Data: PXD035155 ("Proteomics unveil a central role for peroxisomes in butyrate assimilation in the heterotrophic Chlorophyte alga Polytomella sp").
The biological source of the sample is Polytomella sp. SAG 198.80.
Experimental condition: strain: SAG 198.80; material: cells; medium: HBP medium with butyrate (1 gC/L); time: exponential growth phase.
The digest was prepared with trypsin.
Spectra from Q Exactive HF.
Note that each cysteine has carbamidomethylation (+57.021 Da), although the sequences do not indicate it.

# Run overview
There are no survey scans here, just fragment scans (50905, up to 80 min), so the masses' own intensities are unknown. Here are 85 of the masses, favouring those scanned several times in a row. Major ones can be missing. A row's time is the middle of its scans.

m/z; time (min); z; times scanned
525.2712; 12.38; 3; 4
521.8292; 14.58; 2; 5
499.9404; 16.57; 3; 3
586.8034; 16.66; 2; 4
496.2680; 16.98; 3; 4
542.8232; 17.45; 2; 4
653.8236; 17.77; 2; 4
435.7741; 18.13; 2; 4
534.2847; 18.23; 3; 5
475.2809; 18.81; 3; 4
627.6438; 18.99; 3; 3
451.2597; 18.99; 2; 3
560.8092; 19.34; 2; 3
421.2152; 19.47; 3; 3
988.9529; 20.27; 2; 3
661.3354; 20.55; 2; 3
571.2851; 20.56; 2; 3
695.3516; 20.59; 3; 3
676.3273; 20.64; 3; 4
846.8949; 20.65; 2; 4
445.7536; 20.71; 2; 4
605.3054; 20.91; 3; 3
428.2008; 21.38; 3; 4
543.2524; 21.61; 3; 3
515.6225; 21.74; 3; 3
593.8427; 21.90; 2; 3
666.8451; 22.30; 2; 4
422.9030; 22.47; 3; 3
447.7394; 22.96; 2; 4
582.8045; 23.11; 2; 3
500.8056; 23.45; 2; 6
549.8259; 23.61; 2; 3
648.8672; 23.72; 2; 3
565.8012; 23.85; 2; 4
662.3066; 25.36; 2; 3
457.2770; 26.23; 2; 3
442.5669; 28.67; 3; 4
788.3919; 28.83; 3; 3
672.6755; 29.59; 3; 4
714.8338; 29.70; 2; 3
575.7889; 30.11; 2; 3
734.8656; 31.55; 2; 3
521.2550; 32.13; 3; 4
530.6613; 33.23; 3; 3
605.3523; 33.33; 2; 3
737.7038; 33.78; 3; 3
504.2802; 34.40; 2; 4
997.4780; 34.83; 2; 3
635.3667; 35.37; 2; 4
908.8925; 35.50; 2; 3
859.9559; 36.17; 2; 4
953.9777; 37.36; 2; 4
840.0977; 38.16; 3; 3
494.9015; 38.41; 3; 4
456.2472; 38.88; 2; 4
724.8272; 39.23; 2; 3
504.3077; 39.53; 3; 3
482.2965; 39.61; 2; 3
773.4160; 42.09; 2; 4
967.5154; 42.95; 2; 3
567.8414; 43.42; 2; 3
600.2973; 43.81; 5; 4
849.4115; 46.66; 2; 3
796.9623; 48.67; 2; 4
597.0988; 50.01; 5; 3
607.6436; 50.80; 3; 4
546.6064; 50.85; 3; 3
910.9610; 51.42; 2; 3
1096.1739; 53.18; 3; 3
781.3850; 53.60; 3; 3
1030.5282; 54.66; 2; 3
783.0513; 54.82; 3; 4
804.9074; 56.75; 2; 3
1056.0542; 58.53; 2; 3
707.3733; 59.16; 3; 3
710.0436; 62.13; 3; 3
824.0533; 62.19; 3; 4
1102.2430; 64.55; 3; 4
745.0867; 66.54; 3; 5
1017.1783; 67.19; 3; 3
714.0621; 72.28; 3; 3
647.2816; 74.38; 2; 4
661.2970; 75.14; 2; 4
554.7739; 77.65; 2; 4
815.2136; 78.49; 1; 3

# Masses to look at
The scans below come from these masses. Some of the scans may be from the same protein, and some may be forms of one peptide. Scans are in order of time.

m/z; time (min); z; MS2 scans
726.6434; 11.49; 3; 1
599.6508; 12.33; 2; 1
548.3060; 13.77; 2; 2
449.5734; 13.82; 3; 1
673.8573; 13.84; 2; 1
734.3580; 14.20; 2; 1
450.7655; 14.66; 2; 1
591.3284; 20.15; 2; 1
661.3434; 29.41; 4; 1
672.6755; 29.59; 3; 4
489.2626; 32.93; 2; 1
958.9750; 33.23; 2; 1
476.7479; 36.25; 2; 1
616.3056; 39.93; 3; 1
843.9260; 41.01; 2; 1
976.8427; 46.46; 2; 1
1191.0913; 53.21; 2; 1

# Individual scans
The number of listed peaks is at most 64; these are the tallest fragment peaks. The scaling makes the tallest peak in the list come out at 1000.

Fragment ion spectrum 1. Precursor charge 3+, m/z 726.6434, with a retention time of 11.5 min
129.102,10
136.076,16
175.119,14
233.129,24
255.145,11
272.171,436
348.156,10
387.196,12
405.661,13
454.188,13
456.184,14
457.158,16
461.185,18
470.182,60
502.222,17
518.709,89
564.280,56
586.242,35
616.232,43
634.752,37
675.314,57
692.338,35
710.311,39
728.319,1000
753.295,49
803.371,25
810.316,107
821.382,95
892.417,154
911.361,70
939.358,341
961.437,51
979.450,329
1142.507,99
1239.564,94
Matched peaks: 129.10 (y1-H2O), 136.08 (imm. Y), 348.16 (int. PYS), 405.66 (b7^2), 461.19 (int. EHHG), 470.18 (b8^2), 518.71 (b9^2), 564.28 (y5), 616.23 (b5), 634.75 (b11-H2O^2), 675.31 (y6-NH3), 692.34 (y6), 753.30 (b6), 803.37 (y7-H2O), 810.32 (b7), 821.38 (y7), 892.42 (y8), 911.36 (a8), 939.36 (b8), 961.44 (y9-H2O), 979.45 (y9), 1142.51 (y10), 1239.56 (y11)
Suggested sequence: [Acetyl]-SGYEHHGEPYSAEQCGTVK
ID confidence: 99%
From: Aspartate/glutamate/uridylate kinase domain-containing protein (PPAR00522_LOCUS15397, A0A7S0VA30, Polytomella parva)

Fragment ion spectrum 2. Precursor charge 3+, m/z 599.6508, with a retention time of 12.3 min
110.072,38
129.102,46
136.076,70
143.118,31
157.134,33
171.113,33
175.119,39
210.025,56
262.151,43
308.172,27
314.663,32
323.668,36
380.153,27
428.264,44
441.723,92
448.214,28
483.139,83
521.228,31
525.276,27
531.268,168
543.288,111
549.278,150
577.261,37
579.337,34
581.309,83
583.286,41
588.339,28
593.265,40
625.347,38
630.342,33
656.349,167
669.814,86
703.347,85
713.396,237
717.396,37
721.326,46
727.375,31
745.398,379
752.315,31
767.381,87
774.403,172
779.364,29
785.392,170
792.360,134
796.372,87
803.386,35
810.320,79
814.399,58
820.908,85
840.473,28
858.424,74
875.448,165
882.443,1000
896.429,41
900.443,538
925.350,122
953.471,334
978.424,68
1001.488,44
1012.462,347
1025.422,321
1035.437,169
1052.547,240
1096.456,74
Matched peaks: 110.07 (imm. H), 143.12 (int. VA-CO), 171.11 (int. VA), 175.12 (y1), 308.17 (b3), 314.66 (b7-H2O^2), 323.67 (b7^2), 428.26 (y4), 441.72 (y8^2), 525.28 (y5-NH3), 531.27 (b6-H2O), 549.28 (b6), 656.35 (y6), 745.40 (b8), 767.38 (y7-H2O), 785.39 (y7), 882.44 (y8), 953.47 (y9), 1052.55 (y10)
Suggested sequence: HVAPGSPVVAPENNPGVR
ID confidence: 99%
From: Fe2OG dioxygenase domain-containing protein (PPAR00522_LOCUS21696, A0A7S0YTG5, Polytomella parva)

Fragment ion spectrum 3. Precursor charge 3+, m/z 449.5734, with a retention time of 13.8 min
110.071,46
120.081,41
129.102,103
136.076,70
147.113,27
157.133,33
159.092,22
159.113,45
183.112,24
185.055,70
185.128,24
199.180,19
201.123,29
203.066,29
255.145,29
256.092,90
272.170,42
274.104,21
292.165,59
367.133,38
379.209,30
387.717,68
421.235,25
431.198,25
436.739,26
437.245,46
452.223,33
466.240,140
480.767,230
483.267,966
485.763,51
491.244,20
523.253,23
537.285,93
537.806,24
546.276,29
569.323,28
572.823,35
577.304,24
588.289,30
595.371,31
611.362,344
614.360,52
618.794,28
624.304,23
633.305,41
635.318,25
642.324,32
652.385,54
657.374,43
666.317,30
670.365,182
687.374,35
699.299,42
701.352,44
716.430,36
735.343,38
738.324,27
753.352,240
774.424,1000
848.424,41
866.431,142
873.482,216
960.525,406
Matched peaks: 136.08 (imm. Y), 157.13 (int. AL-CO), 183.11 (int. LS-H2O), 185.06 (b2-H2O), 185.13 (int. AL), 201.12 (int. LS), 203.07 (b2), 255.15 (y2-NH3), 256.09 (b3-H2O), 272.17 (y2), 274.10 (b3), 292.17 (int. YK), 387.72 (y6^2), 437.25 (y7^2), 466.24 (y4-NH3), 480.77 (y8^2), 483.27 (y4), 572.82 (y10^2), 611.36 (y5), 774.42 (y6), 960.53 (y8)
Suggested sequence: DSALSVYKPNPR
ID confidence: 99%
From: ATP phosphoribosyltransferase (PPAR00522_LOCUS22255, A0A7S0VXH2, Polytomella parva)

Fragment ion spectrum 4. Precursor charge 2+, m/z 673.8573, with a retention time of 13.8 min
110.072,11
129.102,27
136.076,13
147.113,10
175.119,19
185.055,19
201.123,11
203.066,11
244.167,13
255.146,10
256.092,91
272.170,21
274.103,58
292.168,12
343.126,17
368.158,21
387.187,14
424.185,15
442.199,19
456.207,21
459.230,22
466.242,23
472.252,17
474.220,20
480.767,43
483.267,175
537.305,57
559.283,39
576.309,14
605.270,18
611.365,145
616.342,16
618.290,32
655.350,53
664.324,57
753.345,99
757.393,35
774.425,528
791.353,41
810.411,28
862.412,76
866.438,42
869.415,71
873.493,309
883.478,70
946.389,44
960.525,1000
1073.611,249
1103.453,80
Same neutral mass as scan 3, at another charge and at about the same time. Recurring here: scan 3's b2, b3, y2, y4, y5, y6, y8 and y8^2.
Matched peaks: 136.08 (imm. Y), 175.12 (y1), 185.06 (b2-H2O), 201.12 (int. LS), 203.07 (b2), 255.15 (y2-NH3), 256.09 (b3-H2O), 272.17 (y2), 274.10 (b3), 292.17 (int. YK), 387.19 (b4), 456.21 (b5-H2O), 466.24 (y4-NH3), 472.25 (b9-H2O^2), 474.22 (b5), 480.77 (y8^2), 483.27 (y4), 537.31 (y9^2), 611.37 (y5), 616.34 (y11^2), 757.39 (y6-NH3), 774.43 (y6), 873.49 (y7), 960.53 (y8), 1073.61 (y9)
Suggested sequence: DSALSVYKPNPR
ID confidence: 99%
From: ATP phosphoribosyltransferase (PPAR00522_LOCUS22255, A0A7S0VXH2, Polytomella parva)

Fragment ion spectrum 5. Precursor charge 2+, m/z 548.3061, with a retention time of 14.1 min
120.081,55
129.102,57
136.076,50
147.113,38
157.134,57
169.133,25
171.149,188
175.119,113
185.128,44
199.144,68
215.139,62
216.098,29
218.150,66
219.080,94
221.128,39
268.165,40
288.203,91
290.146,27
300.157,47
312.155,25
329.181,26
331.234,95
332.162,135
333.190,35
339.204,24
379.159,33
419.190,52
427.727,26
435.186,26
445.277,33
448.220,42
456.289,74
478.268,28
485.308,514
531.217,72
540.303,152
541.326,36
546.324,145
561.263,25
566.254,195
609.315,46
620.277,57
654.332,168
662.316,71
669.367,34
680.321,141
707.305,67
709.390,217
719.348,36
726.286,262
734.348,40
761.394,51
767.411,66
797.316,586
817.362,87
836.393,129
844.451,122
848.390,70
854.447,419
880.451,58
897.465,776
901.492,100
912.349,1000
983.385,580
Matched peaks: 129.10 (y1-H2O), 136.08 (imm. Y), 147.11 (y1), 171.15 (a2), 199.14 (b2), 218.15 (y2), 329.18 (int. TNI), 331.23 (y3), 379.16 (int. YTN), 445.28 (y4), 546.32 (y5), 709.39 (y6), 897.47 (y8)
Suggested sequence: VVTSYTNIAK
ID confidence: 99%
From: ATP phosphoribosyltransferase (PPAR00522_LOCUS22255, A0A7S0VXH2, Polytomella parva)

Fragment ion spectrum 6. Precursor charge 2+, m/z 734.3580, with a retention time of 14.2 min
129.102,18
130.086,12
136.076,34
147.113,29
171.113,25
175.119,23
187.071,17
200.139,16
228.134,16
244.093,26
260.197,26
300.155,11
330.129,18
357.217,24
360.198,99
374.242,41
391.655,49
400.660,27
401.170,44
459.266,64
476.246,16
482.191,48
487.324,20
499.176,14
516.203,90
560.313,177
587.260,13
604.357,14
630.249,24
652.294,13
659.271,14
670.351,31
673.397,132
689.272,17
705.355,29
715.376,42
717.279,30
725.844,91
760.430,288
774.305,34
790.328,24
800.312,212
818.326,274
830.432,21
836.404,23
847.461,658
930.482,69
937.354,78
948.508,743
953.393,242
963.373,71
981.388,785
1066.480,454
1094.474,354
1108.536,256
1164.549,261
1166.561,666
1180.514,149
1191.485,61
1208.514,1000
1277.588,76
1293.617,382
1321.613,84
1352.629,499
Matched peaks: 129.10 (y1-H2O), 130.09 (y1-NH3), 136.08 (imm. Y), 147.11 (y1), 200.14 (int. IN-CO), 228.13 (int. IN), 260.20 (y2), 357.22 (y3-NH3), 374.24 (y3), 400.66 (b7-H2O^2), 482.19 (b8-H2O^2), 487.32 (y4), 499.18 (b4-NH3), 516.20 (b4), 630.25 (b5), 652.29 (b11-H2O^2), 717.28 (b6), 725.84 (precursor-NH3^2), 790.33 (a7), 800.31 (b7-H2O), 818.33 (b7), 953.39 (a8), 963.37 (b8-H2O), 981.39 (b8), 1066.48 (a9), 1094.47 (b9), 1164.55 (y10-H2O), 1180.51 (a10), 1191.49 (b10-NH3), 1208.51 (b10), 1321.61 (b11)
Suggested sequence: REDDNSTYINIK
ID confidence: 99%
From: ATP phosphoribosyltransferase (PPAR00522_LOCUS22255, A0A7S0VXH2, Polytomella parva)

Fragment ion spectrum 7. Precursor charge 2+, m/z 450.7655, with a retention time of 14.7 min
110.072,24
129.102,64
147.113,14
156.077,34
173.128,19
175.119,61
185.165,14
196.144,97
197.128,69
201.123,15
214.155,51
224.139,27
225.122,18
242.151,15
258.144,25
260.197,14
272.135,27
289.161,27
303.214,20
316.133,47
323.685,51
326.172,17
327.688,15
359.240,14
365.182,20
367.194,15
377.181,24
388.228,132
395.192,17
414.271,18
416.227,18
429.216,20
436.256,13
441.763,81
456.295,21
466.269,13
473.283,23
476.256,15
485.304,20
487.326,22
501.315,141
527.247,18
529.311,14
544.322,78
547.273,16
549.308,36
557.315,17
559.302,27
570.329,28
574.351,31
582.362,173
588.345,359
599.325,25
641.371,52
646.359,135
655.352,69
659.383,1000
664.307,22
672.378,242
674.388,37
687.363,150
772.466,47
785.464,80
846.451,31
Matched peaks: 129.10 (y1-H2O), 147.11 (y1), 214.16 (a2), 224.14 (b2-H2O), 225.12 (b2-NH3), 242.15 (b2), 272.14 (int. DR), 441.76 (precursor-H2O^2), 456.30 (y4-NH3), 588.35 (y5), 641.37 (y6-H2O), 655.35 (b6), 659.38 (y6), 772.47 (y7)
Suggested sequence: QLADRAVK
ID confidence: 80%
From: Kinesin motor domain-containing protein (PPAR00522_LOCUS7041, A0A7S0USE1, Polytomella parva), if the peptide is right

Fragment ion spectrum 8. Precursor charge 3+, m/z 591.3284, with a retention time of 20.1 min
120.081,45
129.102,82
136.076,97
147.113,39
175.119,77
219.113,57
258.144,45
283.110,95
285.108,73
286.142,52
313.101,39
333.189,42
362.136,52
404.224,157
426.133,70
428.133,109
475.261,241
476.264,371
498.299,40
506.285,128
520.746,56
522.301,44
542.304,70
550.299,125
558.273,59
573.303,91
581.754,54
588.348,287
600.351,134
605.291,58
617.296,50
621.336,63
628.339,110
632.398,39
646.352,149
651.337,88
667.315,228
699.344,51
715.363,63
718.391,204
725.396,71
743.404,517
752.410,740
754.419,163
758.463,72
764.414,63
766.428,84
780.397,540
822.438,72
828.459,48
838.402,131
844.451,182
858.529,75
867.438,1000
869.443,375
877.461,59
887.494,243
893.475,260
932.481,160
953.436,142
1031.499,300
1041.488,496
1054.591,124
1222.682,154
Matched peaks: 129.10 (y1-H2O), 147.11 (y1), 258.14 (y5-NH3^2), 506.29 (b10-H2O^2), 522.30 (a5), 550.30 (b5), 628.34 (y6-H2O), 646.35 (y6), 718.39 (b7), 725.40 (y7-H2O), 743.40 (y7), 844.45 (y8), 1054.59 (y10), 1222.68 (y12)
Suggested sequence: IELGHPAPITPNQGSLK
ID confidence: 90%
From: Ribosomal RNA-processing protein 42 (PPAR00522_LOCUS2007, A0A7S0UKW6, Polytomella parva)

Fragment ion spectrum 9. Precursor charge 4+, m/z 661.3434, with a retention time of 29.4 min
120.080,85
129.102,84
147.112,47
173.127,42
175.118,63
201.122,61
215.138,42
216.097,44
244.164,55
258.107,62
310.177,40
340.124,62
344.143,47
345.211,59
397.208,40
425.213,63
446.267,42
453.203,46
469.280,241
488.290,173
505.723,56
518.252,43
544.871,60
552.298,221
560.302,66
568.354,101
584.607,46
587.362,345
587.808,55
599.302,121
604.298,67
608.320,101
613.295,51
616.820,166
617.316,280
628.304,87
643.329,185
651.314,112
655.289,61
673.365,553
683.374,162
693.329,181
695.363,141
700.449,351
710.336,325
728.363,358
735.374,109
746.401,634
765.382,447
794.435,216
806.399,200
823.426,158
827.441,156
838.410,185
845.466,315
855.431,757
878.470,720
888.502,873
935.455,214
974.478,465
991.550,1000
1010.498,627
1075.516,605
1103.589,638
Matched peaks: 129.10 (y1-H2O), 147.11 (y1), 216.10 (a2), 340.12 (b3-H2O), 453.20 (b4-H2O), 488.29 (y4), 552.30 (y10^2), 587.36 (y5), 599.30 (b5), 608.32 (y11-NH3^2), 616.82 (y11^2), 673.37 (y12^2), 700.45 (y6), 710.34 (b6-H2O), 728.36 (b6), 823.43 (b7-H2O), 888.50 (y8), 1103.59 (y10)
Suggested sequence: ENNLKEIEGGNVLESQGMLVANRK
ID confidence: 90%
From: ATP phosphoribosyltransferase (PPAR00522_LOCUS22255, A0A7S0VXH2, Polytomella parva)

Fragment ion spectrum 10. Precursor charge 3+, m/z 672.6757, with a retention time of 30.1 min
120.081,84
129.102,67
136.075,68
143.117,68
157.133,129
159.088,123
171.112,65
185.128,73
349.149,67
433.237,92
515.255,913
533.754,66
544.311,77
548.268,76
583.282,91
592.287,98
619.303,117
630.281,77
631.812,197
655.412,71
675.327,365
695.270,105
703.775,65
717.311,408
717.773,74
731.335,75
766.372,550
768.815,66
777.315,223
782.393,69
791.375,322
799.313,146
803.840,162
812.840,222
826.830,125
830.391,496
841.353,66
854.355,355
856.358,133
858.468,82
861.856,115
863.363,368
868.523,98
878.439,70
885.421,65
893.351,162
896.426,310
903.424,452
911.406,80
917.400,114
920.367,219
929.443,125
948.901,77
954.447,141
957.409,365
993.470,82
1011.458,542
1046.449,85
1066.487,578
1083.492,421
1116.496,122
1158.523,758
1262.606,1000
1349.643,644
Matched peaks: 120.08 (imm. F), 129.10 (y1-H2O), 136.08 (imm. Y), 143.12 (a2), 171.11 (b2), 433.24 (y5), 533.75 (y10^2), 548.27 (y6), 583.28 (y11^2), 619.30 (y7), 631.81 (y12^2), 675.33 (y13^2), 766.37 (y8), 782.39 (y15^2), 885.42 (y9-H2O), 903.42 (y9), 1066.49 (y10), 1262.61 (y12), 1349.64 (y13)
Suggested sequence: GLQGPTISPVYHFAN[Deamidated]GAASK
ID confidence: 95%
From: ATP phosphoribosyltransferase (PPAR00522_LOCUS22255, A0A7S0VXH2, Polytomella parva)

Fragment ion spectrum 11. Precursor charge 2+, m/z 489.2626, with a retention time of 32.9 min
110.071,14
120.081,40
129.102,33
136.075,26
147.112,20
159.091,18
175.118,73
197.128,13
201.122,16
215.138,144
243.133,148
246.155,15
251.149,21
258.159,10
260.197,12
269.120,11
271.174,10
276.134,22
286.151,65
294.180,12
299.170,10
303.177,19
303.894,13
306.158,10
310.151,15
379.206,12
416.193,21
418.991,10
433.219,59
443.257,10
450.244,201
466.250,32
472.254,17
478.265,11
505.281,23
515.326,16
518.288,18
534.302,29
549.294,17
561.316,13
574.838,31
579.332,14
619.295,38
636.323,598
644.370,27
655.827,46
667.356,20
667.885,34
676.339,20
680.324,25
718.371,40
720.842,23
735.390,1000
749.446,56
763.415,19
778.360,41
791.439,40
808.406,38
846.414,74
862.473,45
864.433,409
Matched peaks: 120.08 (imm. F), 159.09 (imm. W), 175.12 (y1), 215.14 (a2), 243.13 (b2), 276.13 (int. FQ), 286.15 (y2-NH3), 303.18 (y2), 310.15 (y4-NH3^2), 433.22 (y3-NH3), 450.24 (y3), 619.30 (y4-NH3), 636.32 (y4), 718.37 (y5-NH3), 735.39 (y5), 864.43 (y6)
Suggested sequence: LEVWFQR
ID confidence: 99%
From: ATP phosphoribosyltransferase (PPAR00522_LOCUS22255, A0A7S0VXH2, Polytomella parva)

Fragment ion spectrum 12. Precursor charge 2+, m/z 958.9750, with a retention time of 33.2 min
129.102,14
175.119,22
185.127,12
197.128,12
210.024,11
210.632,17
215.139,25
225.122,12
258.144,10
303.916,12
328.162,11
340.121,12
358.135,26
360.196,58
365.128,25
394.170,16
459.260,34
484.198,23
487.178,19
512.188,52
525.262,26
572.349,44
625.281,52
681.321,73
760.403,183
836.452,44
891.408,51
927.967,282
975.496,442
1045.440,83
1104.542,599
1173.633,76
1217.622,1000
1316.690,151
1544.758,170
Matched peaks: 175.12 (y1), 215.14 (a2), 225.12 (b2-H2O), 328.16 (int. GGNV), 358.14 (int. EGGN), 360.20 (y3), 459.26 (y4), 572.35 (y5), 681.32 (b7-H2O), 760.40 (y7), 975.50 (y9), 1104.54 (y10), 1217.62 (y11), 1316.69 (y12), 1544.76 (y15)
Suggested sequence: EIEGGNVLESQGMLVANR with an M+1 precursor
ID confidence: 99%
From: ATP phosphoribosyltransferase (PPAR00522_LOCUS22255, A0A7S0VXH2, Polytomella parva)

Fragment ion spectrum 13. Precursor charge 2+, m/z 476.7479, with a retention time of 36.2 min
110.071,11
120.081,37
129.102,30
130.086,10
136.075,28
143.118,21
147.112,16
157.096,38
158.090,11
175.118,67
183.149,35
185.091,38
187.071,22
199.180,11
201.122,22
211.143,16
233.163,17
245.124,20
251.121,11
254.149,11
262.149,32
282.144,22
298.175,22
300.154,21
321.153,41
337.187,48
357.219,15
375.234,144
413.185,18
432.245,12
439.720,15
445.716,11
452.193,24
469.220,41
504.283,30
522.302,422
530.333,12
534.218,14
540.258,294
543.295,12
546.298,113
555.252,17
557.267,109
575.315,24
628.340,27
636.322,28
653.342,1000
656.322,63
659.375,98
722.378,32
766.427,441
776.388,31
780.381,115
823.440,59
Matched peaks: 120.08 (imm. F), 158.09 (y1-NH3), 175.12 (y1), 187.07 (b2), 201.12 (int. LS), 245.12 (y2-NH3), 262.15 (y2), 282.14 (b3-H2O), 300.15 (b3), 375.23 (y3), 413.19 (b4-H2O), 522.30 (y4), 636.32 (y5-NH3), 653.34 (y5), 766.43 (y6), 823.44 (y7)
Suggested sequence: EGLMFLSR
ID confidence: 99%
From: Uncharacterized protein (PPAR00522_LOCUS13564, A0A7S0V624, Polytomella parva)

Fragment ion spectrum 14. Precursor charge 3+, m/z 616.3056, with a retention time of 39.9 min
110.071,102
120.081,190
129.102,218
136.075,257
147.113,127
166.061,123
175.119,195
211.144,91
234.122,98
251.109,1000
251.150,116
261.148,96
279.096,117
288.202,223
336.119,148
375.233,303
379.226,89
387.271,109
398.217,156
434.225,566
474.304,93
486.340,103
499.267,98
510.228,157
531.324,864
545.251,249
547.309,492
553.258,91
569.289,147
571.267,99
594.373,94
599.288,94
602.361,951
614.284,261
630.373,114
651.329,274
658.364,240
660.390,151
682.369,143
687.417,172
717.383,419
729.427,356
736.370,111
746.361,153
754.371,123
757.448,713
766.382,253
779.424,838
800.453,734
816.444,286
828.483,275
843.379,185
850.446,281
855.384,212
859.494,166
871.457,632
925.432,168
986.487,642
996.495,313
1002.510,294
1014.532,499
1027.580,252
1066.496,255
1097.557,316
Matched peaks: 110.07 (imm. H), 120.08 (imm. F), 175.12 (y1), 288.20 (y2), 387.27 (y3), 486.34 (y4), 510.23 (b5), 687.42 (y6), 816.44 (y7), 843.38 (b7), 1002.51 (y9)
Suggested sequence: SGLHDWFGEESNVVLR with an M+2 precursor
ID confidence: 90%
From: Fe2OG dioxygenase domain-containing protein (PPAR00522_LOCUS21696, A0A7S0YTG5, Polytomella parva)

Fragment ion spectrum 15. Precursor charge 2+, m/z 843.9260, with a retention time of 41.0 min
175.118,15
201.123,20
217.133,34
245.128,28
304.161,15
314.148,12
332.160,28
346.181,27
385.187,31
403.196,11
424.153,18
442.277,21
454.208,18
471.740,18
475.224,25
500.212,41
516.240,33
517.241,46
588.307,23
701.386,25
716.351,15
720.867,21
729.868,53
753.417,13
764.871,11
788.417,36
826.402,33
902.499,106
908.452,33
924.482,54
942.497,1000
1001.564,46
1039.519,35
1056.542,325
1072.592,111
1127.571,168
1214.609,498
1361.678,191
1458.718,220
Matched peaks: 175.12 (y1), 201.12 (a2), 217.13 (int. PF-CO), 245.13 (int. PF), 314.15 (int. PFS-H2O), 332.16 (int. PFS), 346.18 (y3), 403.20 (int. PFSA), 475.22 (y4), 517.24 (int. PFSAN), 588.31 (y5), 701.39 (y6), 720.87 (y14-H2O^2), 729.87 (y14^2), 788.42 (y7), 924.48 (y9-H2O), 942.50 (y9), 1039.52 (y10-NH3), 1056.54 (y10), 1127.57 (y11), 1214.61 (y12), 1361.68 (y13), 1458.72 (y14)
Suggested sequence: DIPFSANPGSLIEGNR
ID confidence: 99%
From: Transmembrane 9 superfamily member (PPAR00522_LOCUS20743, A0A7S0YS88, Polytomella parva)

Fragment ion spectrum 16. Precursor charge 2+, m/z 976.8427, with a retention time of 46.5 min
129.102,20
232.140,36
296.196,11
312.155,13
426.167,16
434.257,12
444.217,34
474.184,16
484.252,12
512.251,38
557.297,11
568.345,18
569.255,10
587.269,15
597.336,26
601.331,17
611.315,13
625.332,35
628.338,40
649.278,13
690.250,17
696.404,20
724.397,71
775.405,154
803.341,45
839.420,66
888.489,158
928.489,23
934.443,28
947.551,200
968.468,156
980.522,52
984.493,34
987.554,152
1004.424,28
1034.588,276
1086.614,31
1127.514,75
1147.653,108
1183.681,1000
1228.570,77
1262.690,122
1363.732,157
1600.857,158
Matched peaks: no assignments
Suggested sequence: no peptide assigned

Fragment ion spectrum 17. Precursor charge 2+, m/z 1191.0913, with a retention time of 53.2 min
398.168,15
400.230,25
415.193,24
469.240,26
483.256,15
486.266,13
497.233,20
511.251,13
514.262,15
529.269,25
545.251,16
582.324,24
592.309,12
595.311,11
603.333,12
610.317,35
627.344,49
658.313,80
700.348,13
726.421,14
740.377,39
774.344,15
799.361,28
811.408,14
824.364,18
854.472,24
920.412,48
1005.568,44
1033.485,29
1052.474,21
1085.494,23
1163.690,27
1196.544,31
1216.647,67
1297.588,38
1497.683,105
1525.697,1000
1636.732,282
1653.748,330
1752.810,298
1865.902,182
Matched peaks: 398.17 (b5-NH3), 400.23 (y3), 415.19 (b5), 486.27 (a6), 497.23 (b6-NH3), 514.26 (b6), 529.27 (y4), 610.32 (b7-NH3), 627.34 (b7), 658.31 (y5), 726.42 (b8), 854.47 (b9), 920.41 (y7), 1033.49 (y8), 1196.54 (y9), 1297.59 (y10), 1525.70 (y12), 1636.73 (y13-NH3), 1653.75 (y13), 1752.81 (y14), 1865.90 (y15)
Suggested sequence: VGGSNVLVQPMTYIFDEEPQR with an M+2 precursor
ID confidence: 99%
From: ATP phosphoribosyltransferase (PPAR00522_LOCUS22255, A0A7S0VXH2, Polytomella parva)

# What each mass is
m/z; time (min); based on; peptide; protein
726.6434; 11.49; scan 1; [Acetyl]-SGYEHHGEPYSAEQCGTVK; Aspartate/glutamate/uridylate kinase domain-containing protein (A0A7S0VA30)
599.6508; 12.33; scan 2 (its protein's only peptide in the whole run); HVAPGSPVVAPENNPGVR; Fe2OG dioxygenase domain-containing protein (A0A7S0YTG5) (rests on one peptide)
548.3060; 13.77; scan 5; VVTSYTNIAK; ATP phosphoribosyltransferase (A0A7S0VXH2)
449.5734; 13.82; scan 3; DSALSVYKPNPR; ATP phosphoribosyltransferase (A0A7S0VXH2)
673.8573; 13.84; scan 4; DSALSVYKPNPR; ATP phosphoribosyltransferase (A0A7S0VXH2)
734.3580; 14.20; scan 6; REDDNSTYINIK; ATP phosphoribosyltransferase (A0A7S0VXH2)
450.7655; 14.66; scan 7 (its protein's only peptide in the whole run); QLADRAVK (uncertain); Kinesin motor domain-containing protein (A0A7S0USE1), if the peptide is right (rests on one peptide)
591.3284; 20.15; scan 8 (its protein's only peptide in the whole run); IELGHPAPITPNQGSLK; Ribosomal RNA-processing protein 42 (A0A7S0UKW6) (rests on one peptide)
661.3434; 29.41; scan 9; ENNLKEIEGGNVLESQGMLVANRK; ATP phosphoribosyltransferase (A0A7S0VXH2)
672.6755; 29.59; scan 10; GLQGPTISPVYHFAN[Deamidated]GAASK; ATP phosphoribosyltransferase (A0A7S0VXH2)
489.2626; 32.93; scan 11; LEVWFQR; ATP phosphoribosyltransferase (A0A7S0VXH2)
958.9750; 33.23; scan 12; EIEGGNVLESQGMLVANR with an M+1 precursor; ATP phosphoribosyltransferase (A0A7S0VXH2)
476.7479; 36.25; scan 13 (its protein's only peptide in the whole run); EGLMFLSR; Uncharacterized protein (A0A7S0V624) (rests on one peptide)
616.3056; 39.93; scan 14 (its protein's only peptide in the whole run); SGLHDWFGEESNVVLR with an M+2 precursor; Fe2OG dioxygenase domain-containing protein (A0A7S0YTG5) (rests on one peptide)
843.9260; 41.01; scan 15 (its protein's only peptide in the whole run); DIPFSANPGSLIEGNR; Transmembrane 9 superfamily member (A0A7S0YS88) (rests on one peptide)
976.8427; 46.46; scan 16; unlabelled; -
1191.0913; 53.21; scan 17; VGGSNVLVQPMTYIFDEEPQR with an M+2 precursor; ATP phosphoribosyltransferase (A0A7S0VXH2)

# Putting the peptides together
- Scans 2 and 14: 2 peptides of Fe2OG dioxygenase domain-containing protein (PPAR00522_LOCUS21696, A0A7S0YTG5, Polytomella parva). These scans cover residues 49-66 and 285-300 of its 321 residues.
- Scans 3, 4, 5, 6, 9, 10, 11, 12 and 17: 8 peptides of ATP phosphoribosyltransferase (PPAR00522_LOCUS22255, A0A7S0VXH2, Polytomella parva). These scans cover residues 37-48, 75-86, 98-104, 184-193, 237-260, 315-334 and 370-390 of its 408 residues.